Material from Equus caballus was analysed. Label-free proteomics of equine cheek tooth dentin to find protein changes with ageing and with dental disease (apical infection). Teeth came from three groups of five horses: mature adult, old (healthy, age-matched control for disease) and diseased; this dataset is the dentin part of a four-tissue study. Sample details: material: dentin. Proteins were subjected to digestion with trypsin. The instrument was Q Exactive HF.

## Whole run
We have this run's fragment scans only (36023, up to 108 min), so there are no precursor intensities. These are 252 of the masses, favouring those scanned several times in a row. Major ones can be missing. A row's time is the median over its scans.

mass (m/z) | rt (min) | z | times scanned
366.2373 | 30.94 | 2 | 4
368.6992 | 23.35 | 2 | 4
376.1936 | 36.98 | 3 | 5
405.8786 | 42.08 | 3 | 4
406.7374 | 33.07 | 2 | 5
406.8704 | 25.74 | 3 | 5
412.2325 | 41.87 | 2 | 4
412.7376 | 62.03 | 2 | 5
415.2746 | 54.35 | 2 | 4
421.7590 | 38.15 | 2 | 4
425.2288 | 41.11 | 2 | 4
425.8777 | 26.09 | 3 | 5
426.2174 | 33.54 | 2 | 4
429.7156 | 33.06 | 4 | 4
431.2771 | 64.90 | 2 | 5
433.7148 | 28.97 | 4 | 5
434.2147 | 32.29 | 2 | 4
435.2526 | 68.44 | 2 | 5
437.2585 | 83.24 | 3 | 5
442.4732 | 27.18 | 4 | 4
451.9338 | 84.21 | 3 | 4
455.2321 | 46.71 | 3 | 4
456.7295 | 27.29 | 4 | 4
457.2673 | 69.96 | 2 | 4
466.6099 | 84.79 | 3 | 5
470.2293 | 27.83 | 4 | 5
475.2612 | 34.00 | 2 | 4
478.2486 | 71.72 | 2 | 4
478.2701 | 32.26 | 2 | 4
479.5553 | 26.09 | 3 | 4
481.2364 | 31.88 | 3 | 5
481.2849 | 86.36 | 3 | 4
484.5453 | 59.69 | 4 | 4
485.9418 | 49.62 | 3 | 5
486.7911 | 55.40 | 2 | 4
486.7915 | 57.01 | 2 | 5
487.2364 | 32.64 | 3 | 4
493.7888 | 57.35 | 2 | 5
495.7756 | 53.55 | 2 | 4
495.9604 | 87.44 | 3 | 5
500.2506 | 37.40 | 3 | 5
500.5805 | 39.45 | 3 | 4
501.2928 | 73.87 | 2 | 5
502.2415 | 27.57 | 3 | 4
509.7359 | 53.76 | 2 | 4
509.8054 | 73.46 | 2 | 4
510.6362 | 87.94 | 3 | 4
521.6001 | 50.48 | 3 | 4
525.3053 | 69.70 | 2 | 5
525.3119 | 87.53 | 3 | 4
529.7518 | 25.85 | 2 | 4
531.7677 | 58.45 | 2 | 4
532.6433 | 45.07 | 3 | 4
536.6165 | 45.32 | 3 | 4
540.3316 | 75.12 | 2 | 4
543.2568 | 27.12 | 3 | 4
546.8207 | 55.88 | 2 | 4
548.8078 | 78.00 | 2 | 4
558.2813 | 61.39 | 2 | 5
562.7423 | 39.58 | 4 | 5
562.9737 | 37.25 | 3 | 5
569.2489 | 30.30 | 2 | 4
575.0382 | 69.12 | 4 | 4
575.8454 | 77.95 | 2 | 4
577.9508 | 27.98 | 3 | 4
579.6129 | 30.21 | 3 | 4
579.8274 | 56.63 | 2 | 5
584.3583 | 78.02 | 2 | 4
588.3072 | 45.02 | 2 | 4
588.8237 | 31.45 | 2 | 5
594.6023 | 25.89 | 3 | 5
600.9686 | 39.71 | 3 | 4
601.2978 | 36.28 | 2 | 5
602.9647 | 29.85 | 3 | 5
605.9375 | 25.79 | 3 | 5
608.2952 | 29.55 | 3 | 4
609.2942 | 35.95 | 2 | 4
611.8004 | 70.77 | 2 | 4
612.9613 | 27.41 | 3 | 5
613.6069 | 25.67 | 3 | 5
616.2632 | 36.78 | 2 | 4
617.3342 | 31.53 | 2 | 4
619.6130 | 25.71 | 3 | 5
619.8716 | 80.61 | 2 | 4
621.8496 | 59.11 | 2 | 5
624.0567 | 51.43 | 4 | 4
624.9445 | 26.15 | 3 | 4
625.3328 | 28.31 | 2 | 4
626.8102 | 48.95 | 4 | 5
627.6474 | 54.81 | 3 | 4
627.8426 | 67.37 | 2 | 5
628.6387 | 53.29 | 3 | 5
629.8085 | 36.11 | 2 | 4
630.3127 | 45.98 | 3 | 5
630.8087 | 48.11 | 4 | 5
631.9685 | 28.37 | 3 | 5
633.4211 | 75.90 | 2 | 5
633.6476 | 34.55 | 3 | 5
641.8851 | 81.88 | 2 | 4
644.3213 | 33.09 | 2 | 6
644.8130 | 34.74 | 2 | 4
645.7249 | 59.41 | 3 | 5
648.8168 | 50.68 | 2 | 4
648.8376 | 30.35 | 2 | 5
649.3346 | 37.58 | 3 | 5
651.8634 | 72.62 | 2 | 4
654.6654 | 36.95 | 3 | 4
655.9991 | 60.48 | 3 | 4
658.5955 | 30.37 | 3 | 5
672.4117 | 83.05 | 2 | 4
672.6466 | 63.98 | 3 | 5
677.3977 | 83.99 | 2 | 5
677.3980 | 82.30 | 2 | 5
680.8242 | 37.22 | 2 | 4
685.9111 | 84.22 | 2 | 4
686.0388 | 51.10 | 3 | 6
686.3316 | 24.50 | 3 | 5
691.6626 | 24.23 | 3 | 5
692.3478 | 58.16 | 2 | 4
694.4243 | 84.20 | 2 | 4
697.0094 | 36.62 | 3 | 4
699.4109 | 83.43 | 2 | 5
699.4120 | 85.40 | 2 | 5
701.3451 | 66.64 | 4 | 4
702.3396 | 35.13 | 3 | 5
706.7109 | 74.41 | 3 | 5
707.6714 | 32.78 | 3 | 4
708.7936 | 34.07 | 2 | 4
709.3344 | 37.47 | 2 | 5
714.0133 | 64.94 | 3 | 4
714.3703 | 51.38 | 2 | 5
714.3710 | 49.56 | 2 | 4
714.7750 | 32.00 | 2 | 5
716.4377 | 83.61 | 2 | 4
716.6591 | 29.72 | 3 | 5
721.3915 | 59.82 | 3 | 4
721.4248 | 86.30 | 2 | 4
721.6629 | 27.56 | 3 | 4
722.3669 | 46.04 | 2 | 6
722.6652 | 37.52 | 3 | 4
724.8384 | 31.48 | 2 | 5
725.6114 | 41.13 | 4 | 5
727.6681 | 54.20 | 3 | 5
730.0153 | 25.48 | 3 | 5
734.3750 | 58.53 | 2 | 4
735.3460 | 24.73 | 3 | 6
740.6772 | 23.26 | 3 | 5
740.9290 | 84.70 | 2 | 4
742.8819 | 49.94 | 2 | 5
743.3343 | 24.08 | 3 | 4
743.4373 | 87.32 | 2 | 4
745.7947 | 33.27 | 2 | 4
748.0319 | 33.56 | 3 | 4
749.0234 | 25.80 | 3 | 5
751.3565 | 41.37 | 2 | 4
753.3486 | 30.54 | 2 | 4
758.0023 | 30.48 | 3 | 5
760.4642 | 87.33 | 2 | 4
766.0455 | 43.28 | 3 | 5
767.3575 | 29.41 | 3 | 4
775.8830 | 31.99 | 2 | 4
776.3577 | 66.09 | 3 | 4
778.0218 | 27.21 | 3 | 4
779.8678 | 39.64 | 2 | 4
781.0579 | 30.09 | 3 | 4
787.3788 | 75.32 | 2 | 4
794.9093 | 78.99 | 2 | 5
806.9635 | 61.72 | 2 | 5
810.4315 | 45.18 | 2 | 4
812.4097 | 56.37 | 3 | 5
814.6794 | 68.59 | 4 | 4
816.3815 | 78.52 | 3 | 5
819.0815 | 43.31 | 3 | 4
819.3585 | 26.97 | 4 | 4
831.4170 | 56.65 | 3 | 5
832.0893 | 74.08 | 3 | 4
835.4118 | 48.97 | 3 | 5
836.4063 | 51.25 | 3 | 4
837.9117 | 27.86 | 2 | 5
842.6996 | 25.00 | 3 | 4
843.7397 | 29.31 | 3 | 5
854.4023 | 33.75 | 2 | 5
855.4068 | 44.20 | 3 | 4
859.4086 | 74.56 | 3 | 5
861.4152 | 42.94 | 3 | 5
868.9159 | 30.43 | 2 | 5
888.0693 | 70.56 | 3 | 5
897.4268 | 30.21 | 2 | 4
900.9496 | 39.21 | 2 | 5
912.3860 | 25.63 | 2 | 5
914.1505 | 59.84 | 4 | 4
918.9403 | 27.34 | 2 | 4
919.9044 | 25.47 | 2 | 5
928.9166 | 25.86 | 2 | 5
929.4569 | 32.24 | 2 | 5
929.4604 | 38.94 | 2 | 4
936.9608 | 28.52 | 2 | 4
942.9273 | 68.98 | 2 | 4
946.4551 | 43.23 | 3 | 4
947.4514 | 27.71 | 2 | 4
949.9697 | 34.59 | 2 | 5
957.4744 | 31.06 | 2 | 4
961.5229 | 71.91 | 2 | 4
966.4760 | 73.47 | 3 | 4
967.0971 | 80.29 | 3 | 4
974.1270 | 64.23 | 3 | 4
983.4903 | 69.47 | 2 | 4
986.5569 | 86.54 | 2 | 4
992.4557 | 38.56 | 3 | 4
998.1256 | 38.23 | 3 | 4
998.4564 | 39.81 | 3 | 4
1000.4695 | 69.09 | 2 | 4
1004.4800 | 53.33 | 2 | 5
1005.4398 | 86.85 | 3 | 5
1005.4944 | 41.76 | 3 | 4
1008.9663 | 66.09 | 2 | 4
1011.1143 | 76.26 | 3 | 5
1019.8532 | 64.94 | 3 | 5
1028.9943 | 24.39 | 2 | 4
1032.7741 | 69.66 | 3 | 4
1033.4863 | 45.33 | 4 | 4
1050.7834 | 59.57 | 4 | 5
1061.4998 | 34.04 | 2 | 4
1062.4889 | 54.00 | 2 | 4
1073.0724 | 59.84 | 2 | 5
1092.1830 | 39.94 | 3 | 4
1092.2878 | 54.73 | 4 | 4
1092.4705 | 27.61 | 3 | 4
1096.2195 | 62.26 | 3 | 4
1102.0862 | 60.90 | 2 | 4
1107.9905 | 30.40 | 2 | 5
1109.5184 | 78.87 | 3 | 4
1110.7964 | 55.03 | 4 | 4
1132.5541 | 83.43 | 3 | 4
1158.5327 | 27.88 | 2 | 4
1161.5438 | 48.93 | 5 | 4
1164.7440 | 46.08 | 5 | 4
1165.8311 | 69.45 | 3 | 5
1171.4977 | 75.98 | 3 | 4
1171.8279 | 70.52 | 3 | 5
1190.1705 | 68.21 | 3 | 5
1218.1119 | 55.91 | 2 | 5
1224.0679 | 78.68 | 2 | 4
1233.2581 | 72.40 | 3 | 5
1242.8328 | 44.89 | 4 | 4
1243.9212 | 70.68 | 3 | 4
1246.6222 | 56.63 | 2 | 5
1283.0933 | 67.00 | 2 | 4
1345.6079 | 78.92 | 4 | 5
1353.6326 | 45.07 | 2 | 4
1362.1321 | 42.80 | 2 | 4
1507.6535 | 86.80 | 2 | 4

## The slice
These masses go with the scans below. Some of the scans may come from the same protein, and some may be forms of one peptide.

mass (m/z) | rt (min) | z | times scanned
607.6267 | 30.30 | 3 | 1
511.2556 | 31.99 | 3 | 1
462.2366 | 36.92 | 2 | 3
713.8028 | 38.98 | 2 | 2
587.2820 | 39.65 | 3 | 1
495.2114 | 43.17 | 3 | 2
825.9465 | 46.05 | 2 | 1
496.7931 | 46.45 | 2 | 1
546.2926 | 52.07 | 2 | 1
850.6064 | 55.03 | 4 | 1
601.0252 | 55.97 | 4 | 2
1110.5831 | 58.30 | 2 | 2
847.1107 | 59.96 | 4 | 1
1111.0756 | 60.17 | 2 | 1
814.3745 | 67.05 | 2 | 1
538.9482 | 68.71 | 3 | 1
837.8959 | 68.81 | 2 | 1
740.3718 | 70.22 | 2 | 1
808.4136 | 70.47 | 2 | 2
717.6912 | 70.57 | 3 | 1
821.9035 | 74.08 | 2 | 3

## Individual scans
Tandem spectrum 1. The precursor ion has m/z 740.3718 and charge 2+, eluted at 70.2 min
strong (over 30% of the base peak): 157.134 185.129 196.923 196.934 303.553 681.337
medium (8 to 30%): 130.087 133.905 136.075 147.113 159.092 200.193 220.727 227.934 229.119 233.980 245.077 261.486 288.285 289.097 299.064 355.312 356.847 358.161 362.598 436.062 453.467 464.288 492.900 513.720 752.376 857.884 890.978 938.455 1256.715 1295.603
Proposed peptide: IALDEWAGC(cam)FGIK
Estimated confidence: 99%
Protein: SPARC (SPARC, F7APH4)
Fragment assignments:
| m/z | ion |
|---|---|
| 130.087 | y1-NH3 |
| 147.113 | y1 |
| 157.134 | a2 |
| 159.092 | immonium W |
| 185.129 | b2 |
| 229.119 | int LD |
| 245.077 | int DE |
| 289.097 | int AGC(cam) |
| 358.161 | int LDE |
| 464.288 | y4 |
| 681.337 | y6 |
| 752.376 | y7 |
| 938.455 | y8 |
| 1295.603 | y11 |

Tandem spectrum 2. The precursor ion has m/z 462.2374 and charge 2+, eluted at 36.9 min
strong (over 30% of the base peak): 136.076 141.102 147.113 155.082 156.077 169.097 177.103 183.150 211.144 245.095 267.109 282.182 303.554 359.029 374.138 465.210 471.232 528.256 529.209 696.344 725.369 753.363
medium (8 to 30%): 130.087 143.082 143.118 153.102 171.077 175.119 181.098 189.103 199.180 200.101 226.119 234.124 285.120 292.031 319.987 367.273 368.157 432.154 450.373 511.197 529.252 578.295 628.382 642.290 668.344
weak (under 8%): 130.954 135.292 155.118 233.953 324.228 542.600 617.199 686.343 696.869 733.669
Proposed peptide: APLIPM(ox)EH
Estimated confidence: 80%
Could also be: APLIP(ox)MEH (20%)
Too few site-determining ions to place the modification firmly.
Protein: SPARC (SPARC, F7APH4)
Fragment assignments, assuming the first:
| m/z | ion |
|---|---|
| 141.102 | a2 |
| 156.077 | y1 |
| 169.097 | b2 |
| 267.109 | y2-H2O |
| 282.182 | b3 |
| 285.120 | y2 |
| 324.228 | int PLI |
| 368.157 | y3-CH4SO |
| 374.138 | int PM(ox)E |
| 432.154 | y3 |
| 465.210 | y4-CH4SO |
| 511.197 | y4-H2O |
| 529.209 | y4 |
| 578.295 | y5-CH4SO |
| 642.290 | y5 |

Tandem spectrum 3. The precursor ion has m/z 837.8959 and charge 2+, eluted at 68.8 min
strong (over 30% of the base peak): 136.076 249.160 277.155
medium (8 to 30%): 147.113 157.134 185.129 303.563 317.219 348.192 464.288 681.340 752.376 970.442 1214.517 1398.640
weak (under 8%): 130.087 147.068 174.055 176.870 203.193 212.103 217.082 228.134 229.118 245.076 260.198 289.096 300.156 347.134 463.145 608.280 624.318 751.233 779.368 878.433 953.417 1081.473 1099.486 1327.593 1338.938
Against scan 1, this peptide measures about 195.05 Da heavier. Shared peaks include scan 1's y1, y4, y6 and y7.
Proposed peptide: YIALDEW(diox)AGC(cam)FGIK
Estimated confidence: 90%
Protein: SPARC (SPARC, F7APH4)
Fragment assignments:
| m/z | ion |
|---|---|
| 130.087 | y1-NH3 |
| 136.076 | immonium Y |
| 147.113 | y1 |
| 157.134 | int IA-CO |
| 185.129 | int IA |
| 217.082 | int DE-CO |
| 229.118 | int LD |
| 245.076 | int DE |
| 249.160 | a2 |
| 260.198 | y2 |
| 277.155 | b2 |
| 289.096 | int AGC(cam) |
| 300.156 | int ALD |
| 317.219 | y3 |
| 347.134 | int W(diox)AG |
| 348.192 | b3 |
| 463.145 | int DEW(diox) |
| 464.288 | y4 |
| 624.318 | y5 |
| 681.340 | y6 |
| 752.376 | y7 |
| 953.417 | y8-NH3 |
| 970.442 | y8 |
| 1081.473 | y9-H2O |
| 1099.486 | y9 |
| 1214.517 | y10 |
| 1327.593 | y11 |
| 1398.640 | y12 |

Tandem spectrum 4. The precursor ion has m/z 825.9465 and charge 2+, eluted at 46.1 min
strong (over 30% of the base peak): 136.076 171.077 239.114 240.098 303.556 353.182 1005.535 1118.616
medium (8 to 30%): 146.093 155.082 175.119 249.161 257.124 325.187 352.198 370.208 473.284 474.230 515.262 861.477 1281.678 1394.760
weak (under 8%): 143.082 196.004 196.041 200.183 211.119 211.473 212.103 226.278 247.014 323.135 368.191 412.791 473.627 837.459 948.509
Proposed peptide: QQLYIGSTSTVAQVR
Estimated confidence: 99%
Protein: Semaphorin 3E (SEMA3E, F7DIP3)
Fragment assignments:
| m/z | ion |
|---|---|
| 136.076 | immonium Y |
| 175.119 | y1 |
| 239.114 | b2-H2O |
| 240.098 | b2-NH3 |
| 257.124 | b2 |
| 352.198 | b3-H2O |
| 353.182 | b3-NH3 |
| 370.208 | b3 |
| 473.284 | y4 |
| 515.262 | b4-H2O |
| 861.477 | y8 |
| 948.509 | y9 |
| 1005.535 | y10 |
| 1118.616 | y11 |
| 1281.678 | y12 |
| 1394.760 | y13 |

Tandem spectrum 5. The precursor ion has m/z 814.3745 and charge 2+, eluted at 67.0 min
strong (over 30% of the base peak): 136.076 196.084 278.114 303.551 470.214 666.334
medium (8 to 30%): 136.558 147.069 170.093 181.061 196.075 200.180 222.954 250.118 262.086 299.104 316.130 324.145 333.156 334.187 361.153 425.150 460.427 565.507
Proposed peptide: NYNM(ox)YIFPVHWQ
Estimated confidence: 75%
Protein: SPARC (SPARC, F7APH4), if the peptide is right
Fragment assignments:
| m/z | ion |
|---|---|
| 136.076 | immonium Y |
| 250.118 | a2 |
| 262.086 | int NM(ox) |
| 278.114 | b2 |
| 316.130 | y2-NH3 |
| 324.145 | int HW |
| 333.156 | y2 |
| 334.187 | int PVH |
| 425.150 | int YNM(ox) |
| 470.214 | y3 |
| 666.334 | y5 |

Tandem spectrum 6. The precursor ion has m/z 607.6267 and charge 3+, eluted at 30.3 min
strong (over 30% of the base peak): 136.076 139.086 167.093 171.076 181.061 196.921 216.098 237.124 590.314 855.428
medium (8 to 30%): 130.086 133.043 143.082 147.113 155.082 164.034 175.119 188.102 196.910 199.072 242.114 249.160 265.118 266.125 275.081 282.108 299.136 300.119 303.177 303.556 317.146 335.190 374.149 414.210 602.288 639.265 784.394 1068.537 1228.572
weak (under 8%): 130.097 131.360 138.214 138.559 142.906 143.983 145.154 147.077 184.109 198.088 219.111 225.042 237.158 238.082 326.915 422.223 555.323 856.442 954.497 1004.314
Proposed peptide: SQTYIC(cam)NVAH(cam)PASSTK
Estimated confidence: 90%
Protein: Immunoglobulin heavy constant mu (IGHM, A0A5F5PLA4)
Fragment assignments:
| m/z | ion |
|---|---|
| 130.086 | y1-NH3 |
| 133.043 | immonium C(cam) |
| 136.076 | immonium Y |
| 147.113 | y1 |
| 188.102 | a2 |
| 198.088 | b2-H2O |
| 199.072 | b2-NH3 |
| 216.098 | b2 |
| 299.136 | b3-H2O |
| 300.119 | b3-NH3 |
| 317.146 | b3 |
| 335.190 | y3 |
| 374.149 | int C(cam)NV |
| 422.223 | y4 |
| 590.314 | y6 |
| 784.394 | y7 |
| 855.428 | y8 |
| 954.497 | y9 |
| 1068.537 | y10 |
| 1228.572 | y11 |

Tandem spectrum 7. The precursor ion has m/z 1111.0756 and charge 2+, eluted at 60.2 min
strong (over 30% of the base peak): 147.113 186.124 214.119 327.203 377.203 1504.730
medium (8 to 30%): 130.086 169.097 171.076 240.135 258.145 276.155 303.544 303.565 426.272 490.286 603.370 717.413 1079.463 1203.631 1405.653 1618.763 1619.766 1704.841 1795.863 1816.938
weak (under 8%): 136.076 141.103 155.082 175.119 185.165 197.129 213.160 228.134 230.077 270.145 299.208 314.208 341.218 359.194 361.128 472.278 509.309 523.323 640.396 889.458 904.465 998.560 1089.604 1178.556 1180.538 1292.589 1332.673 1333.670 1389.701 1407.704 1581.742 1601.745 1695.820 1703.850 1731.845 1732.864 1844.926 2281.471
Proposed peptide: NVLVTLYERDEGN(deam)NLLTEK
Estimated confidence: 98%
Protein: SPARC (SPARC, F7APH4)
Fragment assignments:
| m/z | ion |
|---|---|
| 130.086 | y1-NH3 |
| 136.076 | immonium Y |
| 147.113 | y1 |
| 185.165 | int VL-CO |
| 186.124 | a2 |
| 213.160 | int VL |
| 214.119 | b2 |
| 228.134 | int NL |
| 230.077 | int N(deam)N |
| 258.145 | y2-H2O |
| 276.155 | y2 |
| 299.208 | a3 |
| 314.208 | int LVT |
| 327.203 | b3 |
| 341.218 | int NLL |
| 359.194 | y3-H2O |
| 377.203 | y3 |
| 426.272 | b4 |
| 472.278 | y4-H2O |
| 490.286 | y4 |
| 509.309 | b5-H2O |
| 603.370 | y5 |
| 640.396 | b6 |
| 717.413 | y6 |
| 889.458 | y8 |
| 1203.631 | b10 |
| 1332.673 | b11 |
| 1333.670 | b11 M+1 |
| 1389.701 | b12 |
| 1504.730 | b13 |
| 1581.742 | y13 |
| 1601.745 | b14-NH3 |
| 1618.763 | b14 |
| 1619.766 | b14 M+1 |
| 1703.850 | a15 |
| 1704.841 | a15 M+1 |
| 1731.845 | b15 |
| 1795.863 | y15 |
| 1816.938 | a16 |
| 1844.926 | b16 |

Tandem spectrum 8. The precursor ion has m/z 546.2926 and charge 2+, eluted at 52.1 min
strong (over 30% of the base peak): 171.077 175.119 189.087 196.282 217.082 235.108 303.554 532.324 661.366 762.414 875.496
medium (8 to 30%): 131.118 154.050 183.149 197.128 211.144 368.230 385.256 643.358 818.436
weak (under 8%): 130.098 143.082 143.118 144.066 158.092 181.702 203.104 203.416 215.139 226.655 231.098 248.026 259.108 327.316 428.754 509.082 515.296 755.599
Proposed peptide: SELTEFPLR
Estimated confidence: 99%
Protein: SPARC (SPARC, F7APH4)
Fragment assignments:
| m/z | ion |
|---|---|
| 158.092 | y1-NH3 |
| 175.119 | y1 |
| 183.149 | int PL-CO |
| 189.087 | a2 |
| 197.128 | int LT-H2O |
| 203.104 | int TE-CO |
| 211.144 | int PL |
| 215.139 | int LT |
| 217.082 | b2 |
| 231.098 | int TE |
| 368.230 | y3-NH3 |
| 385.256 | y3 |
| 515.296 | y4-NH3 |
| 532.324 | y4 |
| 643.358 | y5-H2O |
| 661.366 | y5 |
| 762.414 | y6 |
| 875.496 | y7 |

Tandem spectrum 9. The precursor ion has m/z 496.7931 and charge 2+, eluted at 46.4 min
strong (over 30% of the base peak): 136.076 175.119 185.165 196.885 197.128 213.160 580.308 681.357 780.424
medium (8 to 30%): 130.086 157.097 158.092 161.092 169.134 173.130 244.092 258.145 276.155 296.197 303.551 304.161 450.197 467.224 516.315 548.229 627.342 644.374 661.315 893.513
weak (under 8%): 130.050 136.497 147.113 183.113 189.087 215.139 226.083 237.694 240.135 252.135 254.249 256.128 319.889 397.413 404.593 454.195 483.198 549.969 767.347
Proposed peptide: VLVTLYER
Estimated confidence: 99%
Protein: SPARC (SPARC, F7APH4)
Fragment assignments:
| m/z | ion |
|---|---|
| 136.076 | immonium Y |
| 158.092 | y1-NH3 |
| 175.119 | y1 |
| 185.165 | a2 |
| 197.128 | int TL-H2O |
| 213.160 | b2 |
| 215.139 | int TL |
| 304.161 | y2 |
| 450.197 | y3-NH3 |
| 467.224 | y3 |
| 580.308 | y4 |
| 681.357 | y5 |
| 780.424 | y6 |
| 893.513 | y7 |

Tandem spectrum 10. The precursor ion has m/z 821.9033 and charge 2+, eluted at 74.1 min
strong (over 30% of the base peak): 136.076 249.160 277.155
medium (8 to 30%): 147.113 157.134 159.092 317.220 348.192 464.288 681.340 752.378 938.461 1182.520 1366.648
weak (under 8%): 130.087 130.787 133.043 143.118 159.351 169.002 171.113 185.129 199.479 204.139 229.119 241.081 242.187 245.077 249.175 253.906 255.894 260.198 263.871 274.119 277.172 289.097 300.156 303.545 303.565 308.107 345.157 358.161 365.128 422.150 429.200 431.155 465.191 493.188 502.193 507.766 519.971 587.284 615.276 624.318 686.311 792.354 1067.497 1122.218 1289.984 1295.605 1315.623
Against scan 3, the neutral mass is about 31.99 Da lighter. The peaks in common include that scan's b3, y1, y2, y3, y4, y5, y6 and y7. Shifted by that mass: that scan's y8 to 938.461, y9 to 1067.497, y10 to 1182.520, y11 to 1295.605, y12 to 1366.648.
Proposed peptide: YIALDEWAGC(cam)FGIK
Estimated confidence: 99%
Protein: SPARC (SPARC, F7APH4)
Fragment assignments:
| m/z | ion |
|---|---|
| 130.087 | y1-NH3 |
| 133.043 | immonium C(cam) |
| 136.076 | immonium Y |
| 143.118 | int GI-CO |
| 147.113 | y1 |
| 157.134 | int IA-CO |
| 159.092 | immonium W |
| 171.113 | int GI |
| 185.129 | int IA |
| 229.119 | int LD |
| 242.187 | y2-H2O |
| 245.077 | int DE |
| 249.160 | a2 |
| 260.198 | y2 |
| 277.155 | b2 |
| 289.097 | int AGC(cam) |
| 300.156 | int ALD |
| 308.107 | int C(cam)F |
| 317.220 | y3 |
| 348.192 | b3 |
| 358.161 | int LDE |
| 365.128 | int GC(cam)F |
| 422.150 | int GC(cam)FG |
| 429.200 | int ALDE |
| 431.155 | int DEW |
| 464.288 | y4 |
| 502.193 | int DEWA |
| 624.318 | y5 |
| 681.340 | y6 |
| 752.378 | y7 |
| 938.461 | y8 |
| 1067.497 | y9 |
| 1182.520 | y10 |
| 1295.605 | y11 |
| 1366.648 | y12 |

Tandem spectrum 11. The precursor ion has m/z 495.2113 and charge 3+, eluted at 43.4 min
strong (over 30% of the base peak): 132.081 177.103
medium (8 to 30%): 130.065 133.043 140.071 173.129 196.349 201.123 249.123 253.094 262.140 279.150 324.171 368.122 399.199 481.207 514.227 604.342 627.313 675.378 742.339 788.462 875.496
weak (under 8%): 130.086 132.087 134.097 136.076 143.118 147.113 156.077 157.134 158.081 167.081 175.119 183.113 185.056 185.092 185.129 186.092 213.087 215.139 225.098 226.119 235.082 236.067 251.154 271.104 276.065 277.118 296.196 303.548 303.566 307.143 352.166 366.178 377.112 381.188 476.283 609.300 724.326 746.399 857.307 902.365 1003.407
Proposed peptide: (cam)-FFETC(cam)DLDHDK
Estimated confidence: 75%
Protein: SPARC (SPARC, F7APH4), if the peptide is right
Fragment assignments:
| m/z | ion |
|---|---|
| 130.086 | y1-NH3 |
| 133.043 | immonium C(cam) |
| 147.113 | y1 |
| 177.103 | a1 |
| 262.140 | y2 |
| 324.171 | a2 |
| 352.166 | b2 |
| 366.178 | int LDH |
| 368.122 | int DHD |
| 377.112 | int TC(cam)D |
| 381.188 | y3-H2O |
| 399.199 | y3 |
| 481.207 | b3 |
| 514.227 | y4 |
| 609.300 | y5-H2O |
| 627.313 | y5 |
| 724.326 | y6-H2O |
| 742.339 | y6 |
| 857.307 | b6 |
| 902.365 | y7 |
| 1003.407 | y8 |

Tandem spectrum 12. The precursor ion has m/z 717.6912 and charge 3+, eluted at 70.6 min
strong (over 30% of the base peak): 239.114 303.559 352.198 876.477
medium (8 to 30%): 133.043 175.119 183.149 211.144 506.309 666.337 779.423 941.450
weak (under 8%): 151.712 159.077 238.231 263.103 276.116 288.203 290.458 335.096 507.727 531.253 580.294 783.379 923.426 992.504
Proposed peptide: THLLTC(cam)GTGAFDPLC(cam)AFIR as its M+1 isotope
Estimated confidence: 99%
Protein: Semaphorin 3E (SEMA3E, F7DIP3)
Fragment assignments:
| m/z | ion |
|---|---|
| 133.043 | immonium C(cam) |
| 159.077 | int GT |
| 175.119 | y1 |
| 183.149 | int PL-CO |
| 211.144 | int PL |
| 239.114 | b2 |
| 263.103 | int FD |
| 288.203 | y2 |
| 352.198 | b3 |
| 506.309 | y4 |
| 666.337 | y5 |
| 779.423 | y6 |
| 783.379 | b7 |
| 876.477 | y7 |
| 941.450 | b9 |

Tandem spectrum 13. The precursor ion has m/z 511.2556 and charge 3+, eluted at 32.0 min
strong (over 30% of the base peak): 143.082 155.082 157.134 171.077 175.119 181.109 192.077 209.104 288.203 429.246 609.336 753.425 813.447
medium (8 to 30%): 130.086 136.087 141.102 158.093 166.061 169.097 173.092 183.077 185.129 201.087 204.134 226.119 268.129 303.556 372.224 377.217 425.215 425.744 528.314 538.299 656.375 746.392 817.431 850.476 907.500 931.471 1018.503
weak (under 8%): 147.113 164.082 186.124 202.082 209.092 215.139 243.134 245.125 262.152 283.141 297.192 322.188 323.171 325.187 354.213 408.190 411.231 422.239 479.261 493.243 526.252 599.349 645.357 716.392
Proposed peptide: ALEAESNAHAIYSR
Estimated confidence: 99%
Protein: Semaphorin 3E (SEMA3E, F7DIP3)
Fragment assignments:
| m/z | ion |
|---|---|
| 157.134 | a2 |
| 158.093 | y1-NH3 |
| 175.119 | y1 |
| 185.129 | b2 |
| 245.125 | y2-NH3 |
| 262.152 | y2 |
| 322.188 | int HAI |
| 408.190 | y3-NH3 |
| 425.215 | y3 |
| 538.299 | y4 |
| 609.336 | y5 |
| 746.392 | y6 |
| 817.431 | y7 |
| 931.471 | y8 |
| 1018.503 | y9 |

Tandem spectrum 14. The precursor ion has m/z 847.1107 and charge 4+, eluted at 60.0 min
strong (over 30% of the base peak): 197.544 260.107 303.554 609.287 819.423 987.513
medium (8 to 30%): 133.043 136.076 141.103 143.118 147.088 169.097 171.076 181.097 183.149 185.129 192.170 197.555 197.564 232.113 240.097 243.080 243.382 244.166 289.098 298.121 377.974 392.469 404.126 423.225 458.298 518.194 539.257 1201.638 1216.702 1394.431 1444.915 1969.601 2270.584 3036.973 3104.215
Proposed peptide: VC(cam)ELDENNSPMC(cam)VC(cam)QDPTSC(cam)PAPIGEFEK as its M+2 isotope
Estimated confidence: 55%
Protein: SPARC (SPARC, F7APH4), if the peptide is right
Fragment assignments:
| m/z | ion |
|---|---|
| 133.043 | immonium C(cam) |
| 232.113 | a2 |
| 260.107 | b2 |
| 404.126 | int C(cam)QD |
| 423.225 | y3 |
| 518.194 | int C(cam)ELD |
| 609.287 | y5 |
| 819.423 | y7 |
| 987.513 | y9 |

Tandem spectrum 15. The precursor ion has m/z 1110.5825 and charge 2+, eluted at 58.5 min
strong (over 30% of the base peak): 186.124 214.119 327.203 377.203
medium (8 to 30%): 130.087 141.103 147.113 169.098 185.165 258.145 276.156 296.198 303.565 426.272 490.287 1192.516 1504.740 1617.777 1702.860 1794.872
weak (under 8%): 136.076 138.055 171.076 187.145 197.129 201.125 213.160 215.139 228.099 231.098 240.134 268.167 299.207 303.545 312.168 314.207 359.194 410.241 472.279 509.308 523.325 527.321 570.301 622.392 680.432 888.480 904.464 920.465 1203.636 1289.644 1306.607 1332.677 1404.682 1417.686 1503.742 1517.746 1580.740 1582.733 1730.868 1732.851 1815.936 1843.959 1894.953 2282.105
Relative to scan 7, this peptide measures about 0.99 Da lighter. Shared peaks include scan 7's b3, b4, b10, b11, y1, y2, y3 and y4. Moved by the same mass: scan 7's b13 to 1503.742, b14 to 1617.777, b15 to 1730.868, b16 to 1843.959, y8 to 888.480.
Proposed peptide: NVLVTLYERDEGNNLLTEK
Estimated confidence: 99%
Protein: SPARC (SPARC, F7APH4)
Fragment assignments:
| m/z | ion |
|---|---|
| 130.087 | y1-NH3 |
| 136.076 | immonium Y |
| 147.113 | y1 |
| 185.165 | int VL-CO |
| 186.124 | a2 |
| 187.145 | int TL-CO |
| 197.129 | int TL-H2O |
| 201.125 | int VT |
| 213.160 | int VL |
| 214.119 | b2 |
| 215.139 | int TL |
| 231.098 | int TE |
| 258.145 | y2-H2O |
| 276.156 | y2 |
| 296.198 | int LVT-H2O |
| 299.207 | a3 |
| 314.207 | int LVT |
| 327.203 | b3 |
| 359.194 | y3-H2O |
| 377.203 | y3 |
| 426.272 | b4 |
| 472.279 | y4-H2O |
| 490.287 | y4 |
| 509.308 | b5-H2O |
| 527.321 | b5 |
| 622.392 | b6-H2O |
| 888.480 | y8 |
| 1203.636 | b10 |
| 1332.677 | b11 |
| 1417.686 | y12 |
| 1503.742 | b13 |
| 1580.740 | y13 |
| 1617.777 | b14 |
| 1730.868 | b15 |
| 1794.872 | y15 |
| 1843.959 | b16 |

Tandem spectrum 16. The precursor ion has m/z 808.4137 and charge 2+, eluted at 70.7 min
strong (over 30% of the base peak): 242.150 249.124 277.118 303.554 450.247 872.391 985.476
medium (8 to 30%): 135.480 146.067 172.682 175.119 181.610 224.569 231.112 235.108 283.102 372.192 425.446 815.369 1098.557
Proposed peptide: EFLQLIGYSN(deam)FQR
Estimated confidence: 95%
Protein: Semaphorin 3E (SEMA3E, F7DIP3)
Fragment assignments:
| m/z | ion |
|---|---|
| 175.119 | y1 |
| 242.150 | int LQ |
| 249.124 | a2 |
| 277.118 | b2 |
| 372.192 | b3-H2O |
| 450.247 | y3 |
| 815.369 | y6 |
| 872.391 | y7 |
| 985.476 | y8 |
| 1098.557 | y9 |

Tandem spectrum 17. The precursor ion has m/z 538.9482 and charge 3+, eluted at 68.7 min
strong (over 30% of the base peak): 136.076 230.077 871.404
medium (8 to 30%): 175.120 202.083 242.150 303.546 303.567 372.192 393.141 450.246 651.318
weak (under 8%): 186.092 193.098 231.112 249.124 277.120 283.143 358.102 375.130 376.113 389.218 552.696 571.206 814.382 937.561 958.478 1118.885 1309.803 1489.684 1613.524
Relative to scan 16, this peptide measures about 0.99 Da lighter. Shared peaks include that scan's b2, y1 and y3. Moved by the same mass: that scan's y6 to 814.382, y7 to 871.404.
Proposed peptide: EFLQLIGYSNFQR
Estimated confidence: 99%
Protein: Semaphorin 3E (SEMA3E, F7DIP3)
Fragment assignments:
| m/z | ion |
|---|---|
| 136.076 | immonium Y |
| 175.120 | y1 |
| 202.083 | int SN |
| 242.150 | int LQ |
| 249.124 | a2 |
| 277.120 | b2 |
| 372.192 | b3-H2O |
| 389.218 | int FLQ |
| 450.246 | y3 |
| 651.318 | y5 |
| 814.382 | y6 |
| 871.404 | y7 |

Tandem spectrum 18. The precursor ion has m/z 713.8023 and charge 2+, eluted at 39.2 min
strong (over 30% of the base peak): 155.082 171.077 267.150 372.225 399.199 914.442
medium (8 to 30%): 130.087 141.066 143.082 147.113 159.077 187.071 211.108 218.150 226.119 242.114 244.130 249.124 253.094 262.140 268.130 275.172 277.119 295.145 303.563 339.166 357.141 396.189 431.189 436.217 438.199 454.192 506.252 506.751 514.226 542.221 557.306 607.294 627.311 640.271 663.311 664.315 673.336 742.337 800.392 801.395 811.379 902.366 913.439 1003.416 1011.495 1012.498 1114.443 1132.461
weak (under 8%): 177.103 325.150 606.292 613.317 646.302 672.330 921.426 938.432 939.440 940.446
Proposed peptide: FFETC(cam)DLDHDK
Estimated confidence: 99%
Protein: SPARC (SPARC, F7APH4)
Fragment assignments:
| m/z | ion |
|---|---|
| 130.087 | y1-NH3 |
| 147.113 | y1 |
| 244.130 | y2-H2O |
| 262.140 | y2 |
| 267.150 | a2 |
| 295.145 | b2 |
| 396.189 | a3 |
| 399.199 | y3 |
| 514.226 | y4 |
| 627.311 | y5 |
| 640.271 | y10++ |
| 742.337 | y6 |
| 902.366 | y7 |
| 1003.416 | y8 |
| 1114.443 | y9-H2O |
| 1132.461 | y9 |

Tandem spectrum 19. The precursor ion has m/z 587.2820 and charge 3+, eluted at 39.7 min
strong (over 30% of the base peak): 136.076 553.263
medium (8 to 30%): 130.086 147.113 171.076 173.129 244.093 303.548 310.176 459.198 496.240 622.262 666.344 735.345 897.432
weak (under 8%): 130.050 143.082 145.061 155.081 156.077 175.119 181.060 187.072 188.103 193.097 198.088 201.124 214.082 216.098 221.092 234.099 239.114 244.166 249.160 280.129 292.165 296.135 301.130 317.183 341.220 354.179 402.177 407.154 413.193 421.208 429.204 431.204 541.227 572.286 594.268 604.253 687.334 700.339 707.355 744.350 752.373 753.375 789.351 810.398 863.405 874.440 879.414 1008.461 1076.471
Proposed peptide: YGTHYLQSGSLGGEYK
Estimated confidence: 99%
Protein: Complement component C7 (C7, A0A9L0TLN0)
Fragment assignments:
| m/z | ion |
|---|---|
| 130.086 | y1-NH3 |
| 136.076 | immonium Y |
| 145.061 | int SG |
| 147.113 | y1 |
| 173.129 | int SL-CO |
| 187.072 | int GE |
| 188.103 | int QS-CO |
| 193.097 | a2 |
| 198.088 | int QS-H2O |
| 201.124 | int SL |
| 216.098 | int QS |
| 221.092 | b2 |
| 239.114 | int TH |
| 244.093 | int GGE |
| 292.165 | y2-H2O |
| 296.135 | int GTH |
| 301.130 | int HY |
| 310.176 | y2 |
| 402.177 | int THY |
| 407.154 | int GGEY |
| 421.208 | y3-H2O |
| 431.204 | a4 |
| 459.198 | b4 |
| 496.240 | y4 |
| 553.263 | y5 |
| 594.268 | a5 |
| 604.253 | b5-H2O |
| 622.262 | b5 |
| 666.344 | y6 |
| 707.355 | a6 |
| 735.345 | b6 |
| 753.375 | y7 |
| 810.398 | y8 |
| 863.405 | b7 |
| 879.414 | y9-H2O |
| 897.432 | y9 |
| 1008.461 | y10-NH3 |
| 1076.471 | b10-H2O |

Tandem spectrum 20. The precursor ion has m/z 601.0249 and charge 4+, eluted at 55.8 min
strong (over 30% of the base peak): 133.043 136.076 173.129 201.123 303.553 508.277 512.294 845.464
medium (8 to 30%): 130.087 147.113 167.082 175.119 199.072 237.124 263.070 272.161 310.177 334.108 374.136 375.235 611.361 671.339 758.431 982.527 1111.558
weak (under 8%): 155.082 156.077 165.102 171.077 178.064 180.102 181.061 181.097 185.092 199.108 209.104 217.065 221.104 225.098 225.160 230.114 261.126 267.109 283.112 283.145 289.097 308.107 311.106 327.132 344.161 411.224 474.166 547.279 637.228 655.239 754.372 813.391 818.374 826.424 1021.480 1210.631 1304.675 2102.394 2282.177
Proposed peptide: M(ox)DAGTYFC(cam)QTVEHSFVHTVR
Estimated confidence: 99%
Protein: Semaphorin 3E (SEMA3E, F7DIP3)
Fragment assignments:
| m/z | ion |
|---|---|
| 133.043 | immonium C(cam) |
| 136.076 | immonium Y |
| 173.129 | int TV-CO |
| 175.119 | y1 |
| 199.072 | b2-CH4SO |
| 201.123 | int TV |
| 225.098 | int HS |
| 230.114 | int QT |
| 263.070 | b2 |
| 267.109 | int EH |
| 289.097 | int C(cam)Q |
| 308.107 | int FC(cam) |
| 327.132 | b4-CH4SO |
| 334.108 | b3 |
| 375.235 | y3 |
| 474.166 | b5-H2O |
| 512.294 | y4 |
| 547.279 | y9-H2O++ |
| 611.361 | y5 |
| 637.228 | b6-H2O |
| 655.239 | b6 |
| 758.431 | y6 |
| 845.464 | y7 |
| 982.527 | y8 |
| 1111.558 | y9 |
| 1210.631 | y10 |

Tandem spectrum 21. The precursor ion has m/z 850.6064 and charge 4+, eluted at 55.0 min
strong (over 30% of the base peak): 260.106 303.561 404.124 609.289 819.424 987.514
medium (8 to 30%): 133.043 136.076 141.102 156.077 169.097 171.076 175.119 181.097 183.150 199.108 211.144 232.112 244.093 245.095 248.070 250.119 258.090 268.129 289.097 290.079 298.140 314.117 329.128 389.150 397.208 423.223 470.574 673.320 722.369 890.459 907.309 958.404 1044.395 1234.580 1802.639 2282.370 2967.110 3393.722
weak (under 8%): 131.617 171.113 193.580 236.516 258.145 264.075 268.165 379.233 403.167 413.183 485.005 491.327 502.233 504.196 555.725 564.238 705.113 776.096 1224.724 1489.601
Proposed peptide: VC(cam)ELDENNSPM(ox)C(cam)VC(cam)QDPTSC(cam)PAPIGEFEK
Estimated confidence: 90%
Protein: SPARC (SPARC, F7APH4)
Fragment assignments:
| m/z | ion |
|---|---|
| 133.043 | immonium C(cam) |
| 232.112 | a2 |
| 258.145 | y2-H2O |
| 260.106 | b2 |
| 268.165 | int PIG |
| 329.128 | int C(cam)PA |
| 379.233 | int PAPI |
| 389.150 | b3 |
| 397.208 | int PIGE |
| 403.167 | int C(cam)EL |
| 404.124 | int C(cam)QD |
| 423.223 | y3 |
| 502.233 | b4 |
| 504.196 | int PM(ox)C(cam)V |
| 609.289 | y5 |
| 673.320 | int PIGEFE |
| 722.369 | y6 |
| 819.424 | y7 |
| 890.459 | y8 |
| 987.514 | y9 |
| 1044.395 | b9-NH3 |
| 1234.580 | y11 |

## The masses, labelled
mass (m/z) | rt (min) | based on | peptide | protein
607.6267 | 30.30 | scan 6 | SQTYIC(cam)NVAH(cam)PASSTK | IGHM
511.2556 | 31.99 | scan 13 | ALEAESNAHAIYSR | SEMA3E
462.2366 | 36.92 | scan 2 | APLIPM(ox)EH (site uncertain) | SPARC
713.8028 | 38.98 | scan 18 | FFETC(cam)DLDHDK | SPARC
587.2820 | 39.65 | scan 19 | YGTHYLQSGSLGGEYK | Complement component C7 (A0A9L0TLN0)
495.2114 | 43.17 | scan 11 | (cam)-FFETC(cam)DLDHDK (uncertain) | SPARC, if the peptide is right
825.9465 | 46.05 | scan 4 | QQLYIGSTSTVAQVR | SEMA3E
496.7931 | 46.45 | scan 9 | VLVTLYER | SPARC
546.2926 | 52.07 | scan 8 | SELTEFPLR | SPARC
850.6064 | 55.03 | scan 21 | VC(cam)ELDENNSPM(ox)C(cam)VC(cam)QDPTSC(cam)PAPIGEFEK | SPARC
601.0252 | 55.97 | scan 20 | M(ox)DAGTYFC(cam)QTVEHSFVHTVR | SEMA3E
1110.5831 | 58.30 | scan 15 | NVLVTLYERDEGNNLLTEK | SPARC
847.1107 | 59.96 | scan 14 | VC(cam)ELDENNSPMC(cam)VC(cam)QDPTSC(cam)PAPIGEFEK as its M+2 isotope (uncertain) | SPARC, if the peptide is right
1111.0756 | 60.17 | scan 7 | NVLVTLYERDEGN(deam)NLLTEK | SPARC
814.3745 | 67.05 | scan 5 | NYNM(ox)YIFPVHWQ (uncertain) | SPARC, if the peptide is right
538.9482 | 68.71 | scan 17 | EFLQLIGYSNFQR | SEMA3E
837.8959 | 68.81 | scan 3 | YIALDEW(diox)AGC(cam)FGIK | SPARC
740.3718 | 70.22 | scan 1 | IALDEWAGC(cam)FGIK | SPARC
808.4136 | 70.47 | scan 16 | EFLQLIGYSN(deam)FQR | SEMA3E
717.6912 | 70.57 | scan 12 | THLLTC(cam)GTGAFDPLC(cam)AFIR as its M+1 isotope | SEMA3E
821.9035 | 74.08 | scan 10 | YIALDEWAGC(cam)FGIK | SPARC

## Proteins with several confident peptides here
- Scans 1, 2, 3, 7, 8, 9, 10, 15, 18 and 21: 8 peptides of SPARC (SPARC, F7APH4). These scans cover residues 165-193, 241-249, 256-274, 340-347 and 352-376 of its 386 residues. Scans 5, 11 and 14 may belong here too.
- Scans 4, 12, 13, 16, 17 and 20: 5 peptides of Semaphorin 3E (SEMA3E, F7DIP3). These scans cover residues 128-146, 291-304, 540-554, 687-706 and 752-764 of its 815 residues.